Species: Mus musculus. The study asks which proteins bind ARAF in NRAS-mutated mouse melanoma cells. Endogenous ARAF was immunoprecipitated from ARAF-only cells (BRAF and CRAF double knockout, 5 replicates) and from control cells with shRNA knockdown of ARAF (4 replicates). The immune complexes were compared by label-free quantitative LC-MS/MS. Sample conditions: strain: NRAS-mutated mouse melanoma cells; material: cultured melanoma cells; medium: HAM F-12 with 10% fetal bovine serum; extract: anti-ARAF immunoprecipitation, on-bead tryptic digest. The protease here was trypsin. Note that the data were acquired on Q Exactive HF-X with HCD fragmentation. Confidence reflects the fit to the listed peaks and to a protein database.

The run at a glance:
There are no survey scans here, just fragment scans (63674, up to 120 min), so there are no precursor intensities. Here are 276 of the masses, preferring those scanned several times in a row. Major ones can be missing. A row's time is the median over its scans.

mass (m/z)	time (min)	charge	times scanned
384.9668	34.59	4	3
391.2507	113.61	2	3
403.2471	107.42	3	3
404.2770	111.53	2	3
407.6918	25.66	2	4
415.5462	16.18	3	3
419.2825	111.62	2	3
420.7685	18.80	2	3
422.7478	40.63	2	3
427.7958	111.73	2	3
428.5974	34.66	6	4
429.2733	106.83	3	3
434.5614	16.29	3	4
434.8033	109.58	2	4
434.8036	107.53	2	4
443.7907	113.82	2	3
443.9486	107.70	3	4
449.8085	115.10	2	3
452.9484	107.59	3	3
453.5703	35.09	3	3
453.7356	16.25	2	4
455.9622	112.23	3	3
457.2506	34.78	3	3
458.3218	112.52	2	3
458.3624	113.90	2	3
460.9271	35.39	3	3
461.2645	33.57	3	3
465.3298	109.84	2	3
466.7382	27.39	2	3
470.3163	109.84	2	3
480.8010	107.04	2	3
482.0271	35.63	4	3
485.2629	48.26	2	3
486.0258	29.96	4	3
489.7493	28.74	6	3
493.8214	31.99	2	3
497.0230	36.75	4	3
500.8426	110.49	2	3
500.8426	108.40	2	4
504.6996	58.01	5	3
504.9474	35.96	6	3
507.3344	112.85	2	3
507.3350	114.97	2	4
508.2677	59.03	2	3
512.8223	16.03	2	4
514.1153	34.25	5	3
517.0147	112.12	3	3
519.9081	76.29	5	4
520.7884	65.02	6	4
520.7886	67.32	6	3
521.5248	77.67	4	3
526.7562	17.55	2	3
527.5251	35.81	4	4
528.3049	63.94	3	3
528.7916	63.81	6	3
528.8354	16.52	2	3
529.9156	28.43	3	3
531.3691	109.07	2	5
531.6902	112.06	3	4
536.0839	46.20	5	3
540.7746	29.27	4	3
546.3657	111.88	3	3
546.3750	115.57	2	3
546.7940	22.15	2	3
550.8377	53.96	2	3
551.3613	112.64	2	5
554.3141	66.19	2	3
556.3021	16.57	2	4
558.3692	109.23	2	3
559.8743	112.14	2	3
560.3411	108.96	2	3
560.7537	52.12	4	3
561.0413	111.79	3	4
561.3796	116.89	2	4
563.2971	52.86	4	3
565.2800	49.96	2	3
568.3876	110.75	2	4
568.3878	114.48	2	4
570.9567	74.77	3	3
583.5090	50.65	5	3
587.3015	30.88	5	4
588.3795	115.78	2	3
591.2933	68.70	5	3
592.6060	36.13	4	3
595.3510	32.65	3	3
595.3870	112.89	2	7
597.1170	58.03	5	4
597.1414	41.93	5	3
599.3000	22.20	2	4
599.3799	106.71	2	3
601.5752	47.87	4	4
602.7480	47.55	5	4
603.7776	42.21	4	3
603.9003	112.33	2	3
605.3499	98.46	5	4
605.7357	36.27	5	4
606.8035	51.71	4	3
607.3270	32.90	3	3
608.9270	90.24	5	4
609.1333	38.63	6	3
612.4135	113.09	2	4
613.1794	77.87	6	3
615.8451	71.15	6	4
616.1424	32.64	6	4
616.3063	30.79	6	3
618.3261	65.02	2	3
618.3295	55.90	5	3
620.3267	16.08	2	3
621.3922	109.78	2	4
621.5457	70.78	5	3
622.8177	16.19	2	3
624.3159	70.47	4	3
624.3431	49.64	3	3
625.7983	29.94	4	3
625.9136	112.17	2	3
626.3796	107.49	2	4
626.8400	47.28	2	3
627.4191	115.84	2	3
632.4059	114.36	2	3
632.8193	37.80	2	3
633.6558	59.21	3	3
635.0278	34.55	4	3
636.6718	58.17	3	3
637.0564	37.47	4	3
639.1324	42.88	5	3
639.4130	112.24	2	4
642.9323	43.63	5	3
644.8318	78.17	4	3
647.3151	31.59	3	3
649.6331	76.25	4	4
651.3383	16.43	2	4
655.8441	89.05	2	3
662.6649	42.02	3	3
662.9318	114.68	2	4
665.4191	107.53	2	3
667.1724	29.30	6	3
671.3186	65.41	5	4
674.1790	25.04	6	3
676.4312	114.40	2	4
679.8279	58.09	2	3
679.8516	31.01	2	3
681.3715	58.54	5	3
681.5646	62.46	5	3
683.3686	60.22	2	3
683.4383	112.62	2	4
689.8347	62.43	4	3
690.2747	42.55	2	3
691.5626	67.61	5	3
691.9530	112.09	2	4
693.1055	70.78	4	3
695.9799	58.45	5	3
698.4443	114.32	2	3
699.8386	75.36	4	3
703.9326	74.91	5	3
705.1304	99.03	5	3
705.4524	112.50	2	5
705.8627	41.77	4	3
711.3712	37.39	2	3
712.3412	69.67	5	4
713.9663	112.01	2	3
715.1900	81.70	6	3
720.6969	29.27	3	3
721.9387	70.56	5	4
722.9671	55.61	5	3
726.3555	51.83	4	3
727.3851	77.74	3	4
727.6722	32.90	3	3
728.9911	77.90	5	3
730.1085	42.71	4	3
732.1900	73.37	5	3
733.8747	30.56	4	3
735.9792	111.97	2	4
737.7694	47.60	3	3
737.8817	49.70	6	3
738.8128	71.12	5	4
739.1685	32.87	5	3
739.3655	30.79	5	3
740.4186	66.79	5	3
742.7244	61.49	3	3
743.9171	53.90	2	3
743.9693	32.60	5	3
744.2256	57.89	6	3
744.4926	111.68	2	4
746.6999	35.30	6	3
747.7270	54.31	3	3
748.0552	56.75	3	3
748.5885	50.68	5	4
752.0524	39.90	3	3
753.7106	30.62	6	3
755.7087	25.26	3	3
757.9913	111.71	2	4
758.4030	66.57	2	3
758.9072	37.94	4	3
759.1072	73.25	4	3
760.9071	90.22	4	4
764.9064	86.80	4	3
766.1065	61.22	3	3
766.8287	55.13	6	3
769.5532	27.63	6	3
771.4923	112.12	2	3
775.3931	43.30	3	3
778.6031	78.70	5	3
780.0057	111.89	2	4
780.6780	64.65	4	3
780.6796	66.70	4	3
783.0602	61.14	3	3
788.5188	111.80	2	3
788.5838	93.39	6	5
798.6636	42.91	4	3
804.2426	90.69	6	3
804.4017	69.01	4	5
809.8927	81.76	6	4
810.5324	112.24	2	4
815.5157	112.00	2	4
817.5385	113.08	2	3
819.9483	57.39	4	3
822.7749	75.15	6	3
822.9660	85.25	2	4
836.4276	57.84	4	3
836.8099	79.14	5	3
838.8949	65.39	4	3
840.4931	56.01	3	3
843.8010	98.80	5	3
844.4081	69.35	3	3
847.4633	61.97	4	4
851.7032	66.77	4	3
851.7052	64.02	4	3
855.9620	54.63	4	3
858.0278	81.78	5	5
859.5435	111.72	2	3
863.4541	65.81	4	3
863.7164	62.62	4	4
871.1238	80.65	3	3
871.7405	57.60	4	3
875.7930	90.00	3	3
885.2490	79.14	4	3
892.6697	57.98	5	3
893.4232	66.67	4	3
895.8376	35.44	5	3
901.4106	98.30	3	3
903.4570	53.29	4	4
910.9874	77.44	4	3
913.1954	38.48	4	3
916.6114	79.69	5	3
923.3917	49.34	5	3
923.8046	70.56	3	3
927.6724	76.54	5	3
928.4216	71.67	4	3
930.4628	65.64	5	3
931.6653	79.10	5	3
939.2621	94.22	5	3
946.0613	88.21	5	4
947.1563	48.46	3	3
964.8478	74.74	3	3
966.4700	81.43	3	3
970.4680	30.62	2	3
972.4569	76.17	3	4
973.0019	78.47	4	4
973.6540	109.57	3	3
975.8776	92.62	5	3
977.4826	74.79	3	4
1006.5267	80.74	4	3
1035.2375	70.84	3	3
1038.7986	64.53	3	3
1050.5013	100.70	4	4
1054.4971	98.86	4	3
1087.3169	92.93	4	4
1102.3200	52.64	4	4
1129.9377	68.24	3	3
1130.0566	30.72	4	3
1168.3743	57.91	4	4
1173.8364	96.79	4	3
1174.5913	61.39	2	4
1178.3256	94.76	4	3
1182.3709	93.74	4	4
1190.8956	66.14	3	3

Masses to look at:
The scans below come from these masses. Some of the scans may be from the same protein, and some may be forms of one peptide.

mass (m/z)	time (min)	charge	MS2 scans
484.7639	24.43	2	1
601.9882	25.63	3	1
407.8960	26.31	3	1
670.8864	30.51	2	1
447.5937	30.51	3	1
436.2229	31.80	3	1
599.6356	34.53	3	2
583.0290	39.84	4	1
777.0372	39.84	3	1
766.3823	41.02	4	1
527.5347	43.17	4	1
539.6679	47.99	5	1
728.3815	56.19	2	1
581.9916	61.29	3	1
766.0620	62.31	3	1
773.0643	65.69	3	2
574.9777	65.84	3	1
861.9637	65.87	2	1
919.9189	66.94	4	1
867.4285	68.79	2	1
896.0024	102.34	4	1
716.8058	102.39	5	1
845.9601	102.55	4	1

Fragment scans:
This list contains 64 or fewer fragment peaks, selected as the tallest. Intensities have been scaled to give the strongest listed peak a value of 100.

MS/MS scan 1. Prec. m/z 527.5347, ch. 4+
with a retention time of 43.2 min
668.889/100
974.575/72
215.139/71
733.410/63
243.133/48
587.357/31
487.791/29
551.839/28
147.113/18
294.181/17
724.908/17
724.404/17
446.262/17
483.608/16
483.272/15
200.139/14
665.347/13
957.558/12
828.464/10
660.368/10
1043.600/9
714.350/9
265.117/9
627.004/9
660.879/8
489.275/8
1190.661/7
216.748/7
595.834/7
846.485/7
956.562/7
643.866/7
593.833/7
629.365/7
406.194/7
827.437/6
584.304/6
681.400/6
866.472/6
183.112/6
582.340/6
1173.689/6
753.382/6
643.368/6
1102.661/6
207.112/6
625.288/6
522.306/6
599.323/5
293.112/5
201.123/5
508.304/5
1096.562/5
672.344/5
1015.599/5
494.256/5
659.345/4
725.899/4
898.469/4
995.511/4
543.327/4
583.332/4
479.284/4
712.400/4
Explained peaks:
733.41  b14-NH3(2+)
147.11  y1
665.35  y18(3+)
627.00  y17(3+)
827.44  b8
584.30  y10(2+)
866.47  y7
753.38  y6
625.29  y5
201.12  a2
1096.56  y9
725.90  y13(2+)
995.51  y8
Putative IDs:
#1 LDSQRGAVIATELKNNSYK (99%)
From: Eukaryotic translation initiation factor 3 subunit D (Eif3d, O70194)

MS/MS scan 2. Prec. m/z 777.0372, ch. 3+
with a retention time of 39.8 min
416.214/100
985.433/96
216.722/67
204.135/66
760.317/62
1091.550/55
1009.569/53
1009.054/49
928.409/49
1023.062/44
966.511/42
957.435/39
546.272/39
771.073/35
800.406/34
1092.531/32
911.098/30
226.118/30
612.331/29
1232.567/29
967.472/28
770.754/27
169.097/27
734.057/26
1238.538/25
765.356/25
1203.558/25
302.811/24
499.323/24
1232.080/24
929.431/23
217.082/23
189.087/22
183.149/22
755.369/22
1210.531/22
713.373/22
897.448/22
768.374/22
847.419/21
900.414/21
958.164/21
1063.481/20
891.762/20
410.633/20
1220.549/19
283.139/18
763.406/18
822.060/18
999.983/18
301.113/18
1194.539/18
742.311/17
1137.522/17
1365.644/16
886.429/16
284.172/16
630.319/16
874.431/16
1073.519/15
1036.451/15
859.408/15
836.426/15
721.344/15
Explained peaks:
416.21  y4
204.14  y2
1091.55  y11
957.44  b19(2+)
546.27  y11(2+)
800.41  y8
612.33  y6
1238.54  b12
765.36  b15(2+)
217.08  b2
189.09  a2
713.37  y7
897.45  y18(2+)
1063.48  b21(2+)
1220.55  b12-H2O
1137.52  b11
1073.52  y11-H2O
1036.45  b10
Putative IDs:
#1 SEDGFGTKDVTTPGHSTPVPDGK (90%)
From: Mediator of RNA polymerase II transcription subunit 13-like (Med13l, Q6JPI3)

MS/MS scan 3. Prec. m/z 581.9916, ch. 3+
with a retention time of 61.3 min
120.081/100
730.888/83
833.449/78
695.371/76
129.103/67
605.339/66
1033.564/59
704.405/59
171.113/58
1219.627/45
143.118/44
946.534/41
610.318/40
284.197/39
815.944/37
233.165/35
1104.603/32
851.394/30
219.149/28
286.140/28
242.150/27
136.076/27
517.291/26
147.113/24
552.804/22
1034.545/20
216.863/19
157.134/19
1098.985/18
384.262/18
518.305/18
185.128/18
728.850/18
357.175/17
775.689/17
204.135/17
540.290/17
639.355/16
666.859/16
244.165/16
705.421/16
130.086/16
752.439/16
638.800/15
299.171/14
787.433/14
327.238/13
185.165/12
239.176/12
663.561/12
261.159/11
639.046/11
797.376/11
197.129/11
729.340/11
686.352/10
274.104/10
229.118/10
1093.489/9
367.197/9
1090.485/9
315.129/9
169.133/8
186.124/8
Explained peaks:
730.89  y14(2+)
833.45  y7
695.37  y13(2+)
129.10  y1-H2O
605.34  y5
1033.56  y9
704.41  y6
171.11  b2
1219.63  y11
143.12  a2
946.53  y8
610.32  y11(2+)
284.20  b3
815.94  y16(2+)
1104.60  y10
286.14  int(GID)
242.15  int(GLA)
517.29  y9(2+)
147.11  y1
552.80  y10(2+)
157.13  int(LA-CO)
518.31  y4
185.13  int(LA)
357.18  int(AGID)
666.86  y12(2+)
130.09  y1-NH3
299.17  int(GLAG)
787.43  y15(2+)
274.10  int(DAS)
229.12  int(ID)
Putative IDs:
#1 LGLAGIDASLEVSNTRK (99%)
From: Mediator of RNA polymerase II transcription subunit 13-like (Med13l, Q6JPI3)

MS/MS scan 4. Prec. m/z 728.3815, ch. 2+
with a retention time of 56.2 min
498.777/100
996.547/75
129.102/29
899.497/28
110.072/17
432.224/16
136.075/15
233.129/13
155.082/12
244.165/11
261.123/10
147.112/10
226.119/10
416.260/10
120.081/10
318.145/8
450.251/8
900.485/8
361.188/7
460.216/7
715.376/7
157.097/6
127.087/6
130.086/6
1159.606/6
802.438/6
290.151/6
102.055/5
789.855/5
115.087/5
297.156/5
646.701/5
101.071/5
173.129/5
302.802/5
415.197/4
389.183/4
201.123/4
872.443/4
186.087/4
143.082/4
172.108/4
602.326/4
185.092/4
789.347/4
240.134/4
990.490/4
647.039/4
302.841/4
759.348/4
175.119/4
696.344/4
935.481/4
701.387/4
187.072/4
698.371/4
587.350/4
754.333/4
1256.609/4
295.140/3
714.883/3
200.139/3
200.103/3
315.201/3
Explained peaks:
498.78  y9(2+)
996.55  y9
899.50  y8
432.22  a5
136.08  Imm-Y
233.13  int(PY-CO)
155.08  int(GP)
261.12  int(PY)
226.12  int(AGP)
416.26  y3
318.15  int(GPY)
450.25  y8(2+)
460.22  b5
127.09  int(GP-CO)
1159.61  y10
802.44  y7
115.09  a2
297.16  b4
101.07  Imm-Q
173.13  int(TV-CO)
415.20  int(GPYP)
389.18  int(AGPY)
201.12  int(TV)
143.08  b2
172.11  a3
602.33  y5
175.12  y1
701.39  y6
187.07  int(AD)
200.10  b3
Putative IDs:
#1 AAGPYPPTVADLQR (99%)
From: Mediator of RNA polymerase II transcription subunit 13-like (Med13l, Q6JPI3)

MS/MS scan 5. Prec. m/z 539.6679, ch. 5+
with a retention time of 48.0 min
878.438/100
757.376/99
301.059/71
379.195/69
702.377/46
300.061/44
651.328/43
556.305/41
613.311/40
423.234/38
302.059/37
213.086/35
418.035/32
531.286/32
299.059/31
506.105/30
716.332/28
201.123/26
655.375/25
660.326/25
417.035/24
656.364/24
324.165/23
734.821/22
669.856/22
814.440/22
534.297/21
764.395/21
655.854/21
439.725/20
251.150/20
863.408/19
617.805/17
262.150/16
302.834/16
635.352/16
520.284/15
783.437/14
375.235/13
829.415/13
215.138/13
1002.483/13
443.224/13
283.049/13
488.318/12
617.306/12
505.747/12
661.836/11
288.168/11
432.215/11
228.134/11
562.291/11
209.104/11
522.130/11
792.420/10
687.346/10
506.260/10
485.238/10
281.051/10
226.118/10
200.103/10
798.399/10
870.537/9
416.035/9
Explained peaks:
878.44  b17(2+)
556.31  b5
655.38  b6
324.17  y3-NH3
617.81  y11-NH3(2+)
783.44  b7
443.22  b4
617.31  y11-H2O(2+)
505.75  y9(2+)
661.84  y12(2+)
562.29  y10(2+)
792.42  y7
Putative IDs:
#1 KENALVQMADGSQAQLAM(ox)SHLNGHK (90%)
From: Polypyrimidine tract-binding protein 1 (Ptbp1, P17225)
Probable second peptide in the scan: SVHVPMPDPEVQER, charge 3, m/z 540.60; its peaks: b4 423.23, b5 520.28, y4 531.29, b6 651.33, b8 863.41

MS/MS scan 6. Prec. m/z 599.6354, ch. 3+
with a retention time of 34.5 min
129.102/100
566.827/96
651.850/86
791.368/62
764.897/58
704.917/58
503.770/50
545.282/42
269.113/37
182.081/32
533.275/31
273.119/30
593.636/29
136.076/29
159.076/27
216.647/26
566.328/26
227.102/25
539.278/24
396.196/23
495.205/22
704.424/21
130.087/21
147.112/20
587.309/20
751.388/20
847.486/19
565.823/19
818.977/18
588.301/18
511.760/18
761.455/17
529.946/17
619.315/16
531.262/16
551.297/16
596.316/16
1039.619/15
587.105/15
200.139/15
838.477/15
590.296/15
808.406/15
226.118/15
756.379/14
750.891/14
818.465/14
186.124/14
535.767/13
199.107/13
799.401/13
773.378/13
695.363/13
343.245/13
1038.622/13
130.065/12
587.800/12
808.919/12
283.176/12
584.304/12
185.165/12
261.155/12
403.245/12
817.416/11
Explained peaks:
651.85  b12(2+)
791.37  b7
764.90  b14(2+)
503.77  y9(2+)
269.11  y2
182.08  y1
593.64  prec-H2O(3+)
136.08  Imm-Y
495.21  y4
619.32  b5
531.26  b10(2+)
808.41  b15(2+)
756.38  b14-NH3(2+)
799.40  b15-H2O(2+)
587.80  b11(2+)
403.25  b3
Putative IDs:
#1 RFVSEGDGGRLKPESY (99%)
From: Programmed cell death protein 4 (Pdcd4, Q61823)

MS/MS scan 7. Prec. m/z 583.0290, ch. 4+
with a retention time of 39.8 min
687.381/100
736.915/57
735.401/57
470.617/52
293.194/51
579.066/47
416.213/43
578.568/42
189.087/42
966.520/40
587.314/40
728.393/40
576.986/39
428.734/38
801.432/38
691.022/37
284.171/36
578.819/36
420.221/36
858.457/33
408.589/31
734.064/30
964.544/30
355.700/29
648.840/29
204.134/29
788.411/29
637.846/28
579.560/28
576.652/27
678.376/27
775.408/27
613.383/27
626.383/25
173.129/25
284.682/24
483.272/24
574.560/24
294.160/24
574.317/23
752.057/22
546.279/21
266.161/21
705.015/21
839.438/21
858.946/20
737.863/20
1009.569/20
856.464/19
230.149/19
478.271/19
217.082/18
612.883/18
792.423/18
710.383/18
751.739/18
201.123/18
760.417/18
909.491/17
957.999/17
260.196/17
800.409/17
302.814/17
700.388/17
Same neutral mass as scan 2, at another charge and at about the same time. Recurring here: scan 2's b2, y2, y4, y8 and y11(2+).
Explained peaks:
416.21  y4
189.09  a2
204.13  y2
546.28  y11(2+)
705.02  y21(3+)
217.08  b2
800.41  y8
Putative IDs:
#1 SEDGFGTKDVTTPGHSTPVPDGK (60%)
#2 anything else (40%)
From: Mediator of RNA polymerase II transcription subunit 13-like (Med13l, Q6JPI3), if the peptide is right

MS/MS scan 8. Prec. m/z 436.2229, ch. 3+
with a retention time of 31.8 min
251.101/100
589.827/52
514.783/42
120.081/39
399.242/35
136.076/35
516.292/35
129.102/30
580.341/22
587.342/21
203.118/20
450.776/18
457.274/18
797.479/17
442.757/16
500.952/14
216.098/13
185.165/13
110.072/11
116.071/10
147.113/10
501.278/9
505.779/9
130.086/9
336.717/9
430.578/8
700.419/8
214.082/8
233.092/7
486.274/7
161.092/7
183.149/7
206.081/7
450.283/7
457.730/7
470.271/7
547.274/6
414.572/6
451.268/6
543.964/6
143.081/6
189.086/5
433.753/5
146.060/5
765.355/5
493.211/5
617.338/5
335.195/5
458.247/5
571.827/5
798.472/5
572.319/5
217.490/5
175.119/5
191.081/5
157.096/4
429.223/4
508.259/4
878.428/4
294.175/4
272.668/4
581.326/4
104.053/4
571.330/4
Explained peaks:
251.10  a2
514.78  y9(2+)
120.08  Imm-F
399.24  y6(2+)
136.08  Imm-Y
129.10  y1-H2O
587.34  y4
797.48  y6
442.76  y7(2+)
110.07  Imm-H
147.11  y1
505.78  y9-H2O(2+)
130.09  y1-NH3
700.42  y5
486.27  y8(2+)
450.28  y3
433.75  y7-H2O(2+)
294.18  y4(2+)
Putative IDs:
#1 DYGSSPLHRFK (99%)
From: Polypyrimidine tract-binding protein 1 (Ptbp1, P17225)

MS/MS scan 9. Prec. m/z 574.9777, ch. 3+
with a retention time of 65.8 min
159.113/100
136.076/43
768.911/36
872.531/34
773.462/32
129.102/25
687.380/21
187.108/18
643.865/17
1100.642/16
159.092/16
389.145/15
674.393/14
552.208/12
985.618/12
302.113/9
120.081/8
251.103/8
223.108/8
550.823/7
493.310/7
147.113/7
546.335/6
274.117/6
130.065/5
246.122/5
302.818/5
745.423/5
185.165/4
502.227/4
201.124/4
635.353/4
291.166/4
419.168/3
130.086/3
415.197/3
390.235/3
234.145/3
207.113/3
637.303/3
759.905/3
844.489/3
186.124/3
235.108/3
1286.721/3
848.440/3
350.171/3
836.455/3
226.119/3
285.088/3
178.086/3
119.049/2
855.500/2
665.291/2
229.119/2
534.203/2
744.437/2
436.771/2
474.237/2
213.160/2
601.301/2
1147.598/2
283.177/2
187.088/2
Explained peaks:
159.11  a2
136.08  Imm-Y
768.91  y13(2+)
872.53  y8
773.46  y7
129.10  y1-H2O
687.38  y12(2+)
187.11  b2
643.87  y11(2+)
1100.64  y10
159.09  Imm-W
389.15  int(SWD)
674.39  y6
552.21  int(YSWD)
985.62  y9
302.11  int(WD)
251.10  int(YS)
223.11  int(YS-CO)
550.82  y10(2+)
493.31  y9(2+)
147.11  y1
546.34  y5
274.12  int(SW)
246.12  int(SW-CO)
185.17  int(IV-CO)
502.23  int(SWDI)
201.12  int(DI-CO)
635.35  y11-NH3(2+)
291.17  y3
130.09  y1-NH3
415.20  int(WDI)
390.24  y4
234.15  y2
759.91  y13-H2O(2+)
1286.72  y11
350.17  b3
855.50  y8-NH3
229.12  int(DI)
436.77  y8(2+)
213.16  int(IV)
Putative IDs:
#1 SVYSWDIVVQRVGSK (99%)
From: Eukaryotic translation initiation factor 3 subunit D (Eif3d, O70194)

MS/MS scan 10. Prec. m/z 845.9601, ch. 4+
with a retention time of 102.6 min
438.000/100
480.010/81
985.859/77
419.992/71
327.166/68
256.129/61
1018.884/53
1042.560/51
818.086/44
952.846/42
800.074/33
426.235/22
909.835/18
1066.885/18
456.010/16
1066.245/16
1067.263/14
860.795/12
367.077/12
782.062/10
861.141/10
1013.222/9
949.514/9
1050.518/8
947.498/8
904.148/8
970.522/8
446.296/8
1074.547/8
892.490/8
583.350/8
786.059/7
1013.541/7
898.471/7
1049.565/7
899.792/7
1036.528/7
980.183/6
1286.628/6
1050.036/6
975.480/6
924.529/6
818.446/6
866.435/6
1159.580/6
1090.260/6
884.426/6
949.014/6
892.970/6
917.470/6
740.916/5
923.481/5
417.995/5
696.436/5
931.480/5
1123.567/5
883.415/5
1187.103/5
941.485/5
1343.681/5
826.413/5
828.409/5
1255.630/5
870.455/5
Explained peaks:
985.86  y26(3+)
327.17  b4
256.13  b3
1018.88  y27(3+)
1042.56  y28(3+)
952.85  y25(3+)
426.24  b5
909.84  y24(3+)
1066.25  y29(3+)
860.80  y23(3+)
782.06  b22(3+)
949.51  y17(2+) M+1
446.30  y4
892.49  y16(2+)
583.35  y5
1286.63  b24(2+)
924.53  y8
949.01  y17(2+)
740.92  y13(2+)
696.44  y6
Putative IDs:
#1 (ac)-AAAAVVEFQRAQSLLSTDREASIDILHSIVK (99%)
From: 26S proteasome non-ATPase regulatory subunit 11 (Psmd11, Q8BG32)

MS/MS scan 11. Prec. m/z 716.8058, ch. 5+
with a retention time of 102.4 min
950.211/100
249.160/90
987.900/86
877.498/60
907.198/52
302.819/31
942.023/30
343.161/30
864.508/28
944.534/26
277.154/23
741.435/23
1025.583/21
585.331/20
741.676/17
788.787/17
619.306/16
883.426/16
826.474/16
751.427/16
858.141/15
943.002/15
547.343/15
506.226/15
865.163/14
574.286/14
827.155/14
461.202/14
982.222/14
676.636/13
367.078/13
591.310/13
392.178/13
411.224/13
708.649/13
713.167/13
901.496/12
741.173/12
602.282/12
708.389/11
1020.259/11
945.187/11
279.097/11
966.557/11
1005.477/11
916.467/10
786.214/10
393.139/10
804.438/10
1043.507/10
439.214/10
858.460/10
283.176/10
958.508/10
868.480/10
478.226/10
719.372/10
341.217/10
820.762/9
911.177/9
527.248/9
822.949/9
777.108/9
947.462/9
Explained peaks:
950.21  y24(3+)
249.16  a2
987.90  y25(3+)
877.50  y15(2+)
907.20  y23(3+)
942.02  y16(2+)
343.16  int(DNL)
864.51  y22(3+)
277.15  b2
1025.58  y26(3+)
585.33  y15(3+)
788.79  y20(3+)
619.31  b5
547.34  y5
506.23  b4
461.20  int(EPFS)
591.31  a5
392.18  b3
602.28  b5-NH3
279.10  int(YD)
393.14  int(YDN)
868.48  y15-H2O(2+)
478.23  a4
341.22  int(NLL)
Putative IDs:
#1 LYDNLLEQNLIRVIEPFSRVQIEHISSLIK (90%)
From: 26S proteasome non-ATPase regulatory subunit 11 (Psmd11, Q8BG32)

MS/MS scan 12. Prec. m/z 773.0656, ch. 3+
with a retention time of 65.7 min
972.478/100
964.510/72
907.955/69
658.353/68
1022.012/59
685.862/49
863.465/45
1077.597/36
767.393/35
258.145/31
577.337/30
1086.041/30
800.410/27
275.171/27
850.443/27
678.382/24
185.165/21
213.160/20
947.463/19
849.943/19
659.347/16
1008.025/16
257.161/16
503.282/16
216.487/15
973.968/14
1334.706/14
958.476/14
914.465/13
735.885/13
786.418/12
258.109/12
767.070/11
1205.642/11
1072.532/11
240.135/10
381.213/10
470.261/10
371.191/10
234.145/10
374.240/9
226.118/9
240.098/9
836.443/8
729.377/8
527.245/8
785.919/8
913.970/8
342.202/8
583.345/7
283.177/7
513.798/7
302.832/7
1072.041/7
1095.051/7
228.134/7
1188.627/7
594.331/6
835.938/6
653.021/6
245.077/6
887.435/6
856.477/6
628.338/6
Explained peaks:
972.48  b18(2+)
907.96  b17(2+)
1022.01  b19(2+)
685.86  b13(2+)
767.39  prec-NH3(3+)
258.15  y2-NH3
1086.04  b20(2+)
275.17  y2
850.44  b16(2+)
947.46  y8
257.16  y2-H2O
503.28  y4
786.42  b15(2+) M+1
258.11  int(AAD)
374.24  y3
729.38  b14(2+)
785.92  b15(2+)
228.13  int(VQ)
245.08  int(ED)
Putative IDs:
#1 SAADGPRVFRVVDSIEDEVQK (90%)
From: Phenylalanine--tRNA ligase alpha subunit (Farsa, Q8C0C7)
Probable second peptide in the scan: VLEQLTGQTPVFSK, charge 2, m/z 773.93; its peaks: b2 213.16, y2 234.15, b3 342.20, y3 381.21, b4 470.26, y5 577.34, b5 583.35, y6 678.38, y8 863.47, y9 964.51, y10 1077.60

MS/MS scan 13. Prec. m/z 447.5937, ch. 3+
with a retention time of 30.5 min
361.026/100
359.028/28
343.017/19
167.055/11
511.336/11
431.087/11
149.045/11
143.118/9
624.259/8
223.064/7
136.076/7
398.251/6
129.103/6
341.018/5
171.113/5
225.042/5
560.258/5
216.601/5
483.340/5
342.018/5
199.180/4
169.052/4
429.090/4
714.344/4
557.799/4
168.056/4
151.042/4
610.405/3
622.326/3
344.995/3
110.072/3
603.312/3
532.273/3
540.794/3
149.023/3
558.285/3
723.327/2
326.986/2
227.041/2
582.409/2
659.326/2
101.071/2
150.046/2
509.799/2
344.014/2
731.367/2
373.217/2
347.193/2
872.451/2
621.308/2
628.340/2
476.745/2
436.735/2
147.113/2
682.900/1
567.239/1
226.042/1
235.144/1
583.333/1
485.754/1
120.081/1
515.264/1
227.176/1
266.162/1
Explained peaks:
511.34  b4
398.25  b3
129.10  y1-H2O
483.34  a4
714.34  y7-NH3
610.41  b5
603.31  y6
532.27  y5
582.41  a5
101.07  Imm-Q
731.37  y7
347.19  y3
147.11  y1
Putative IDs:
#1 RLQLVQAGQAEK (90%)
From: Phenylalanine--tRNA ligase alpha subunit (Farsa, Q8C0C7)

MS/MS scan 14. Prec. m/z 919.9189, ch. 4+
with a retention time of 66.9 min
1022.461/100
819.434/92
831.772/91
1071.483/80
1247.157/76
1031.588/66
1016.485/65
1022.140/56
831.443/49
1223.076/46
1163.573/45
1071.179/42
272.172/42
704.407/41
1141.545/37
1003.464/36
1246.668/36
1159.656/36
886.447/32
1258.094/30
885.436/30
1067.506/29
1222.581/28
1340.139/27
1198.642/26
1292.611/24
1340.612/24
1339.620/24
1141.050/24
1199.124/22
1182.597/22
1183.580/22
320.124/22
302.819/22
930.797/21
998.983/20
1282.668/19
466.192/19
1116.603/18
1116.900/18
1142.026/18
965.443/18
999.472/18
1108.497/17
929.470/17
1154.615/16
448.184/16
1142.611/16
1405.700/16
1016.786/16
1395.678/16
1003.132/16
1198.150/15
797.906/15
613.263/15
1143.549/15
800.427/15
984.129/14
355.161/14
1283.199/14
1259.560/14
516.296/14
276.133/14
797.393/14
Explained peaks:
819.43  y7
1031.59  y9
1022.14  y27(3+)
1223.08  y20(2+) M+1
1071.18  y28(3+)
704.41  y6
1141.55  y19(2+) M+1
1003.46  y26(3+) M+1
1159.66  y10
1258.09  y21(2+)
1067.51  y18(2+)
1222.58  y20(2+)
1339.62  y22(2+)
1141.05  y19(2+)
320.12  b3-H2O
998.98  y17(2+)
466.19  b4
448.18  b4-H2O
1142.61  y10-NH3
1003.13  y26(3+)
613.26  b5
984.13  y25(3+)
516.30  y9(2+)
Putative IDs:
#1 YSSQFGGGSQYAYFHEEDETSFQLVDTARTQK (90%)
From: Eukaryotic translation initiation factor 3 subunit D (Eif3d, O70194)

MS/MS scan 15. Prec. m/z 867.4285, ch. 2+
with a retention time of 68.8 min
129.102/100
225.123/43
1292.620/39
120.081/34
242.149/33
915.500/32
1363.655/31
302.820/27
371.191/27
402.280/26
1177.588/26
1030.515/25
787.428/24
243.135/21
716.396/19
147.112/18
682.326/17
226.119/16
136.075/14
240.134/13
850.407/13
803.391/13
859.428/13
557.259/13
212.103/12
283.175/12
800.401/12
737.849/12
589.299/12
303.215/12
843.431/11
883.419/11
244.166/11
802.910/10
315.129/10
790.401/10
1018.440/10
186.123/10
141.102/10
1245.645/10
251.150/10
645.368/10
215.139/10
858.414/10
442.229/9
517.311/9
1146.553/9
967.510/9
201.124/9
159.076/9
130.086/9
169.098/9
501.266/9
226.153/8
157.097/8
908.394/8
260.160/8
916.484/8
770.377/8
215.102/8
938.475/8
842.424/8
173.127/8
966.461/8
Explained peaks:
129.10  y1-H2O
225.12  b2-H2O
1292.62  y11
120.08  Imm-F
242.15  int(LQ)
915.50  y8
1363.66  y12
371.19  b3
402.28  y3
1177.59  y10
1030.52  y9
787.43  y7
243.14  b2
716.40  y6
147.11  y1
682.33  y12(2+)
557.26  b5
737.85  y13-NH3(2+)
589.30  y10(2+)
303.22  y2
802.91  y14(2+)
315.13  int(QAD)
1018.44  b9
645.37  y5
215.14  a2
858.41  prec-H2O(2+)
442.23  b4
517.31  y4
130.09  y1-NH3
215.10  int(DV)
Putative IDs:
#1 (ac)-SLQADFDQAAQDVRK (99%)
From: Acyl-CoA-binding domain-containing protein 7 (Acbd7, Q9D258)

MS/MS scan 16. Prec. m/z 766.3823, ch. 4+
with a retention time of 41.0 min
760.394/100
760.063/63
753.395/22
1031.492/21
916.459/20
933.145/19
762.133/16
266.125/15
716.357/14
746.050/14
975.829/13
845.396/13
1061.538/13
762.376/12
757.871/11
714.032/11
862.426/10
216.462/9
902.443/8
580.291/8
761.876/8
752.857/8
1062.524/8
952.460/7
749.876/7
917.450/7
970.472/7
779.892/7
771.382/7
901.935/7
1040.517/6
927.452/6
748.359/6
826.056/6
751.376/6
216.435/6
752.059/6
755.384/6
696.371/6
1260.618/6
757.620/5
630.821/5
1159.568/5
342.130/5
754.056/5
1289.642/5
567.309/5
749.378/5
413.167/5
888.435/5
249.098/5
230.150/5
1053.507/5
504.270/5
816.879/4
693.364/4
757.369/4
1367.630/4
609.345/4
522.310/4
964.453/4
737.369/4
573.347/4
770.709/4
Explained peaks:
753.40  y7
1031.49  y9
916.46  y8
933.15  y25(3+)
762.13  prec-NH3(4+)
266.13  b2
716.36  b19(3+)
975.83  y26(3+)
845.40  b15(2+)
762.38  prec-NH3(4+) M+1
902.44  b16(2+) M+1
580.29  b5
761.88  prec-H2O(4+)
752.86  b13(2+)
952.46  b17(2+)
779.89  y14(2+)
771.38  y14-NH3(2+)
901.94  b16(2+)
696.37  y6
1260.62  y11
630.82  b11(2+)
1159.57  y10
249.10  b2-NH3
816.88  b14(2+)
693.36  b6
1367.63  b25-NH3(2+)
609.35  y5
522.31  y4
770.71  b20(3+)
Putative IDs:
#1 HQSVQLPREGQEDQGLTKDYGSSPLHR (99%)
From: Polypyrimidine tract-binding protein 1 (Ptbp1, P17225)

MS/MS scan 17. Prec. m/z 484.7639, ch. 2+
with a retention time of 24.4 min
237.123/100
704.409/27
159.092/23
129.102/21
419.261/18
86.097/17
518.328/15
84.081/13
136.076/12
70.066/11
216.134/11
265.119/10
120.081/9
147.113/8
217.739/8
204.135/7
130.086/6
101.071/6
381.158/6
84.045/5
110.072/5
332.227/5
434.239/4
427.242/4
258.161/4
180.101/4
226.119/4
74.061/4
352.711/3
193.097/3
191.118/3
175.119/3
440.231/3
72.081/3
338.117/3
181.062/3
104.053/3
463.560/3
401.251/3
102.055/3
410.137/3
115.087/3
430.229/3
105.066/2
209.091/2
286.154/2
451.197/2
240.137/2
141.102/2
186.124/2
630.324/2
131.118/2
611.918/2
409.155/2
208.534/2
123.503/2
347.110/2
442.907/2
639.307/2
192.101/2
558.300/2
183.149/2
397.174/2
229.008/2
Explained peaks:
237.12  a2
704.41  y6
159.09  Imm-W
129.10  y1-H2O
419.26  y4
518.33  y5
84.08  Imm-K-NH3
136.08  Imm-Y
216.13  int(SK)
265.12  b2
147.11  y1
204.14  y2
130.09  y1-NH3
332.23  y3
434.24  y7(2+)
258.16  int(WV-CO)
74.06  a1
352.71  y6(2+)
72.08  Imm-V
401.25  y4-H2O
286.15  int(WV)
451.20  b3
186.12  y2-H2O
Putative IDs:
#1 TYWVSKGK (99%)
From: Phenylalanine--tRNA ligase alpha subunit (Farsa, Q8C0C7)

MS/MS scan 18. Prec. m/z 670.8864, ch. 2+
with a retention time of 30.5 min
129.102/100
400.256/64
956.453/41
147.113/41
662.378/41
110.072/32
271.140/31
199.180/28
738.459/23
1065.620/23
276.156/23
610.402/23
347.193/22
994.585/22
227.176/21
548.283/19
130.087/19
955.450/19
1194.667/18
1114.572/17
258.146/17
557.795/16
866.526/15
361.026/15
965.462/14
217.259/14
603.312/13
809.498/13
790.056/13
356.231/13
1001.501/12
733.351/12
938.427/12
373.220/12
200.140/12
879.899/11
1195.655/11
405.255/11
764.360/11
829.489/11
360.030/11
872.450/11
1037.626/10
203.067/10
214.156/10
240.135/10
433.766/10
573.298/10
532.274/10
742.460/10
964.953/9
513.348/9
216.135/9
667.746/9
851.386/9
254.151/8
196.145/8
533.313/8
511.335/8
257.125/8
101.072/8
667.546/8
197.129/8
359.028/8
Same neutral mass as scan 13, in a different charge state and at about the same time. The peaks in common include scan 13's b4, b5, y1, y3, y5 and y6.
Explained peaks:
129.10  y1-H2O
147.11  y1
662.38  prec-NH3(2+)
738.46  b6
1065.62  b10
276.16  y2
610.40  b5
347.19  y3
994.59  b9
130.09  y1-NH3
1194.67  b11
258.15  y2-H2O
866.53  b8
603.31  y6
809.50  b7
405.26  b7(2+)
1037.63  a10
433.77  b8(2+)
532.27  y5
533.31  b10(2+)
511.34  b4
257.13  int(QAG)
101.07  Imm-Q
Putative IDs:
#1 RLQLVQAGQAEK (99%)
From: Phenylalanine--tRNA ligase alpha subunit (Farsa, Q8C0C7)

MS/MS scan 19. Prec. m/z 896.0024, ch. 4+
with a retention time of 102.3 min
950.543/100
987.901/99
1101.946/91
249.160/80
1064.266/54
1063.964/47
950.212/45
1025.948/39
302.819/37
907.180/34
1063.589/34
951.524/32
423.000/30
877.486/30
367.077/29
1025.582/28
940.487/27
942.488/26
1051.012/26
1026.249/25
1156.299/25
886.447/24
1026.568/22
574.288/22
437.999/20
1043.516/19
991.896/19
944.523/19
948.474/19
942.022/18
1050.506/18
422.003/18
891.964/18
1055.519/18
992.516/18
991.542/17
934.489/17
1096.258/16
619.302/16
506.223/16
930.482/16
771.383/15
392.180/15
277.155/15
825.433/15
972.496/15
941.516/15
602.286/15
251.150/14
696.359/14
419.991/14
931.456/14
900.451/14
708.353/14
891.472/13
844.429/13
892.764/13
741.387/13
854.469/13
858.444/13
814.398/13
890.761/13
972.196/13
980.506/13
Explained peaks:
950.54  y24(3+) M+1
987.90  y25(3+)
1101.95  y28(3+)
249.16  a2
950.21  y24(3+)
907.18  y23(3+)
877.49  y15(2+)
1025.58  y26(3+)
1156.30  y29(3+)
942.02  y16(2+)
619.30  b5
506.22  b4
392.18  b3
277.16  b2
602.29  b5-NH3
Putative IDs:
#1 LYDNLLEQNLIRVIEPFSRVQIEHISSLIK as its M+1 isotope (70%)
#2 anything else (30%)
From: 26S proteasome non-ATPase regulatory subunit 11 (Psmd11, Q8BG32), if the peptide is right

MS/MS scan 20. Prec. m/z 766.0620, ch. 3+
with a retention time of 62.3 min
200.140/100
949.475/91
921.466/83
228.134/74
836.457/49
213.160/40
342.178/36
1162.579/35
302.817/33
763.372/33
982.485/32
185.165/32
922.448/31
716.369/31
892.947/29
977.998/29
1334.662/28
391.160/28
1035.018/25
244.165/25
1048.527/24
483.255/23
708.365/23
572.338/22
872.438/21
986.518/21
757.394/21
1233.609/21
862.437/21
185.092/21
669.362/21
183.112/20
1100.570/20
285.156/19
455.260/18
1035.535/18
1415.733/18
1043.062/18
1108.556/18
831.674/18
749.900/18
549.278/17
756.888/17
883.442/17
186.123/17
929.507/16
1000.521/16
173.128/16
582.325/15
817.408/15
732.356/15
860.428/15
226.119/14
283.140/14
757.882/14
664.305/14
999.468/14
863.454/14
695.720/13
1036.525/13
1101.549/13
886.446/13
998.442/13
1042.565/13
Explained peaks:
200.14  a2
921.47  y17(2+)
228.13  b2
342.18  b3
982.49  y8
892.95  y16(2+)
978.00  y18(2+)
1035.02  y19(2+)
708.37  y12(2+)
757.39  b15(2+) M+1
669.36  y5
285.16  int(NLG)
455.26  b4
1415.73  y12
549.28  b11-H2O(2+)
756.89  b15(2+)
863.45  b9-H2O
Putative IDs:
#1 NINLGPTGNPHAKPTDFDFLK (90%)
From: Serine/threonine-protein kinase Sgk3 (Sgk3, Q9ERE3)

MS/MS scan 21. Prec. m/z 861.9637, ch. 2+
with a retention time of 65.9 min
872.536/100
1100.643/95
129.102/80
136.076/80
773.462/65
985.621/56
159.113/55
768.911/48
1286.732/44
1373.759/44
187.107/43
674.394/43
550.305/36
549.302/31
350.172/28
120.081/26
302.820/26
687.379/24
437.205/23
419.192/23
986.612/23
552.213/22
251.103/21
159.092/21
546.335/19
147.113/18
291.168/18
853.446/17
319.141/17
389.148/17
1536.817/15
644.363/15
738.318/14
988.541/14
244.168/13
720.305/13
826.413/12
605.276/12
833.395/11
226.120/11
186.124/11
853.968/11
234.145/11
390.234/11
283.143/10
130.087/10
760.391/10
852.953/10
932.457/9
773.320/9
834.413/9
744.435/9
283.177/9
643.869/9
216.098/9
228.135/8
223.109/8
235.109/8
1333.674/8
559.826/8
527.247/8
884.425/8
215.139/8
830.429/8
The same neutral mass as scan 9, in a different charge state and at about the same time. Shared peaks include scan 9's y7, y8, y9, y10, y11, y11(2+), y12(2+) and y13(2+).
Explained peaks:
872.54  y8
1100.64  y10
129.10  y1-H2O
136.08  Imm-Y
773.46  y7
985.62  y9
159.11  a2
768.91  y13(2+)
1286.73  y11
1373.76  y12
187.11  b2
674.39  y6
350.17  b3
687.38  y12(2+)
437.21  b4
419.19  b4-H2O
552.21  int(YSWD)
251.10  int(YS)
159.09  Imm-W
546.34  y5
147.11  y1
291.17  y3
853.45  prec-NH3(2+)
389.15  int(SWD)
1536.82  y13
738.32  b6
720.31  b6-H2O
605.28  b5-H2O
833.40  b7-H2O
234.15  y2
390.23  y4
130.09  y1-NH3
760.39  y13-NH3(2+)
852.95  prec-H2O(2+)
932.46  b8-H2O
643.87  y11(2+)
228.14  int(VQ)
223.11  int(YS-CO)
1333.67  b11
Putative IDs:
#1 SVYSWDIVVQRVGSK (99%)
From: Eukaryotic translation initiation factor 3 subunit D (Eif3d, O70194)

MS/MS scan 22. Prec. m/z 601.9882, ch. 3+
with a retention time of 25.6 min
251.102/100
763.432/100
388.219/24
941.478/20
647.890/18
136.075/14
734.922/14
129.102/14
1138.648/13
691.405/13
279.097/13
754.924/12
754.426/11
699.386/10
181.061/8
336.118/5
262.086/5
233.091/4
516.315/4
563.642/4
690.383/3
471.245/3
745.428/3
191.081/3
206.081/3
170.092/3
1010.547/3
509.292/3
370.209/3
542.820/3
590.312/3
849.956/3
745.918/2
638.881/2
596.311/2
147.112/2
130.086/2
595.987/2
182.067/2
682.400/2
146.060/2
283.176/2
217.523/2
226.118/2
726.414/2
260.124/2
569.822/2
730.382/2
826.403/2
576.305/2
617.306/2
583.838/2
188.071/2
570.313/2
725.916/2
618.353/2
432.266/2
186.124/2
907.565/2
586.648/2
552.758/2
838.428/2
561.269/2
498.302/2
Against scan 8, this peptide measures about 497.30 Da heavier. Shared peaks include scan 8's y1. Moved by the same mass, divided by the ion's charge: scan 8's y4(2+) to 542.82 (y9(2+) here), y6(2+) to 647.89 (y11(2+) here), y7(2+) to 691.41 (y12(2+) here), y8(2+) to 734.92 (y13(2+) here), y9(2+) to 763.43 (y14(2+) here).
Explained peaks:
251.10  a2
763.43  y14(2+)
388.22  y4
647.89  y11(2+)
136.08  Imm-Y
734.92  y13(2+)
129.10  y1-H2O
691.41  y12(2+)
279.10  b2
754.92  y14-NH3(2+)
754.43  y14-H2O(2+)
336.12  b3
516.32  y5
563.64  y15(3+)
509.29  y14(3+)
370.21  y4-H2O
542.82  y9(2+)
638.88  y11-H2O(2+)
596.31  prec-NH3(3+)
147.11  y1
130.09  y1-NH3
595.99  prec-H2O(3+)
682.40  y12-H2O(2+)
283.18  int(KPG)
726.41  y13-NH3(2+)
725.92  y13-H2O(2+)
498.30  y5-H2O
Putative IDs:
#1 DYGSSPLHRFKKPGSK (99%)
From: Polypyrimidine tract-binding protein 1 (Ptbp1, P17225)

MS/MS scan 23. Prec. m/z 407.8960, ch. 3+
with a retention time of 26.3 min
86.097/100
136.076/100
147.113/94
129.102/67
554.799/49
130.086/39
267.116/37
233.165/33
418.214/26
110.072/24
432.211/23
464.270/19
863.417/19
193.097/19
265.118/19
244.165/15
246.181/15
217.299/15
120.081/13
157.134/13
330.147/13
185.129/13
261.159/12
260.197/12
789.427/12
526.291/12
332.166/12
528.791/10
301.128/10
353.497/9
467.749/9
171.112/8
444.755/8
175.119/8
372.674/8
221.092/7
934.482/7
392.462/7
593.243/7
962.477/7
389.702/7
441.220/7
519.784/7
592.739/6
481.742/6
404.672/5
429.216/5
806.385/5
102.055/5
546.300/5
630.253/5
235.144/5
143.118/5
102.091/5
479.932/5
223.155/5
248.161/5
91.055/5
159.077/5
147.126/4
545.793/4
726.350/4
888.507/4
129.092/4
Explained peaks:
86.10  Imm-L/I
136.08  Imm-Y
147.11  y1
129.10  y1-H2O
554.80  y9(2+)
130.09  y1-NH3
110.07  Imm-H
193.10  int(GY-CO)
246.18  y2
789.43  y6
526.29  y8(2+)
301.13  int(YH)
171.11  b2
444.76  y7(2+)
221.09  int(GY)
546.30  y4
143.12  a2
545.79  y9-H2O(2+)
888.51  y7
Putative IDs:
#1 LGYVSRYHVK (99%)
From: Eukaryotic translation initiation factor 3 subunit D (Eif3d, O70194)

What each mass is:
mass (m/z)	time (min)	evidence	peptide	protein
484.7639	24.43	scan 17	TYWVSKGK	Farsa
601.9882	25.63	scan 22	DYGSSPLHRFKKPGSK	Ptbp1
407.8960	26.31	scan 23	LGYVSRYHVK	Eif3d
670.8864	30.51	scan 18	RLQLVQAGQAEK	Farsa
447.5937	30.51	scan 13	RLQLVQAGQAEK	Farsa
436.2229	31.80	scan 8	DYGSSPLHRFK	Ptbp1
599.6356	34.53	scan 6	RFVSEGDGGRLKPESY	Pdcd4
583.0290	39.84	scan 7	SEDGFGTKDVTTPGHSTPVPDGK (uncertain)	Med13l, if the peptide is right
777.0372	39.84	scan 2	SEDGFGTKDVTTPGHSTPVPDGK	Med13l
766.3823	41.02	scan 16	HQSVQLPREGQEDQGLTKDYGSSPLHR	Ptbp1
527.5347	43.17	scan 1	LDSQRGAVIATELKNNSYK	Eif3d
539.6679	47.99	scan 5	KENALVQMADGSQAQLAM(ox)SHLNGHK	Ptbp1
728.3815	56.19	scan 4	AAGPYPPTVADLQR	Med13l
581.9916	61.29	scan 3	LGLAGIDASLEVSNTRK	Med13l
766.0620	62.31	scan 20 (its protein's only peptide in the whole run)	NINLGPTGNPHAKPTDFDFLK	Sgk3 (rests on one peptide)
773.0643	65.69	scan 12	SAADGPRVFRVVDSIEDEVQK	Farsa
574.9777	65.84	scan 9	SVYSWDIVVQRVGSK	Eif3d
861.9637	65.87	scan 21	SVYSWDIVVQRVGSK	Eif3d
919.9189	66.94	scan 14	YSSQFGGGSQYAYFHEEDETSFQLVDTARTQK	Eif3d
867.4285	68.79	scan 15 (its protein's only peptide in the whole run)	(ac)-SLQADFDQAAQDVRK	Acbd7 (rests on one peptide)
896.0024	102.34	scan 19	LYDNLLEQNLIRVIEPFSRVQIEHISSLIK as its M+1 isotope (uncertain)	Psmd11, if the peptide is right
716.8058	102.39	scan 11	LYDNLLEQNLIRVIEPFSRVQIEHISSLIK	Psmd11
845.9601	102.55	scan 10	(ac)-AAAAVVEFQRAQSLLSTDREASIDILHSIVK	Psmd11

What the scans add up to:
- Scans 1, 9, 14, 21 and 23: 4 peptides of Eukaryotic translation initiation factor 3 subunit D (Eif3d, O70194). These scans cover residues 59-90, 261-275, 413-431 and 449-458 of its 548 residues.
- Scans 2, 3 and 4: 3 peptides of Mediator of RNA polymerase II transcription subunit 13-like (Med13l, Q6JPI3). These scans cover residues 503-519, 742-764 and 845-858 of its 2207 residues. Scan 7 may belong here too.
- Scans 5, 8, 16 and 22: 4 peptides of Polypyrimidine tract-binding protein 1 (Ptbp1, P17225). These scans cover residues 398-422 and 435-468 of its 555 residues.
- Scans 10 and 11: 2 peptides of 26S proteasome non-ATPase regulatory subunit 11 (Psmd11, Q8BG32). These scans cover residues 2-32 and 326-355 of its 422 residues. Scan 19 may belong here too.
- Scans 12, 13, 17 and 18: 3 peptides of Phenylalanine--tRNA ligase alpha subunit (Farsa, Q8C0C7). These scans cover residues 118-150 and 172-179 of its 508 residues.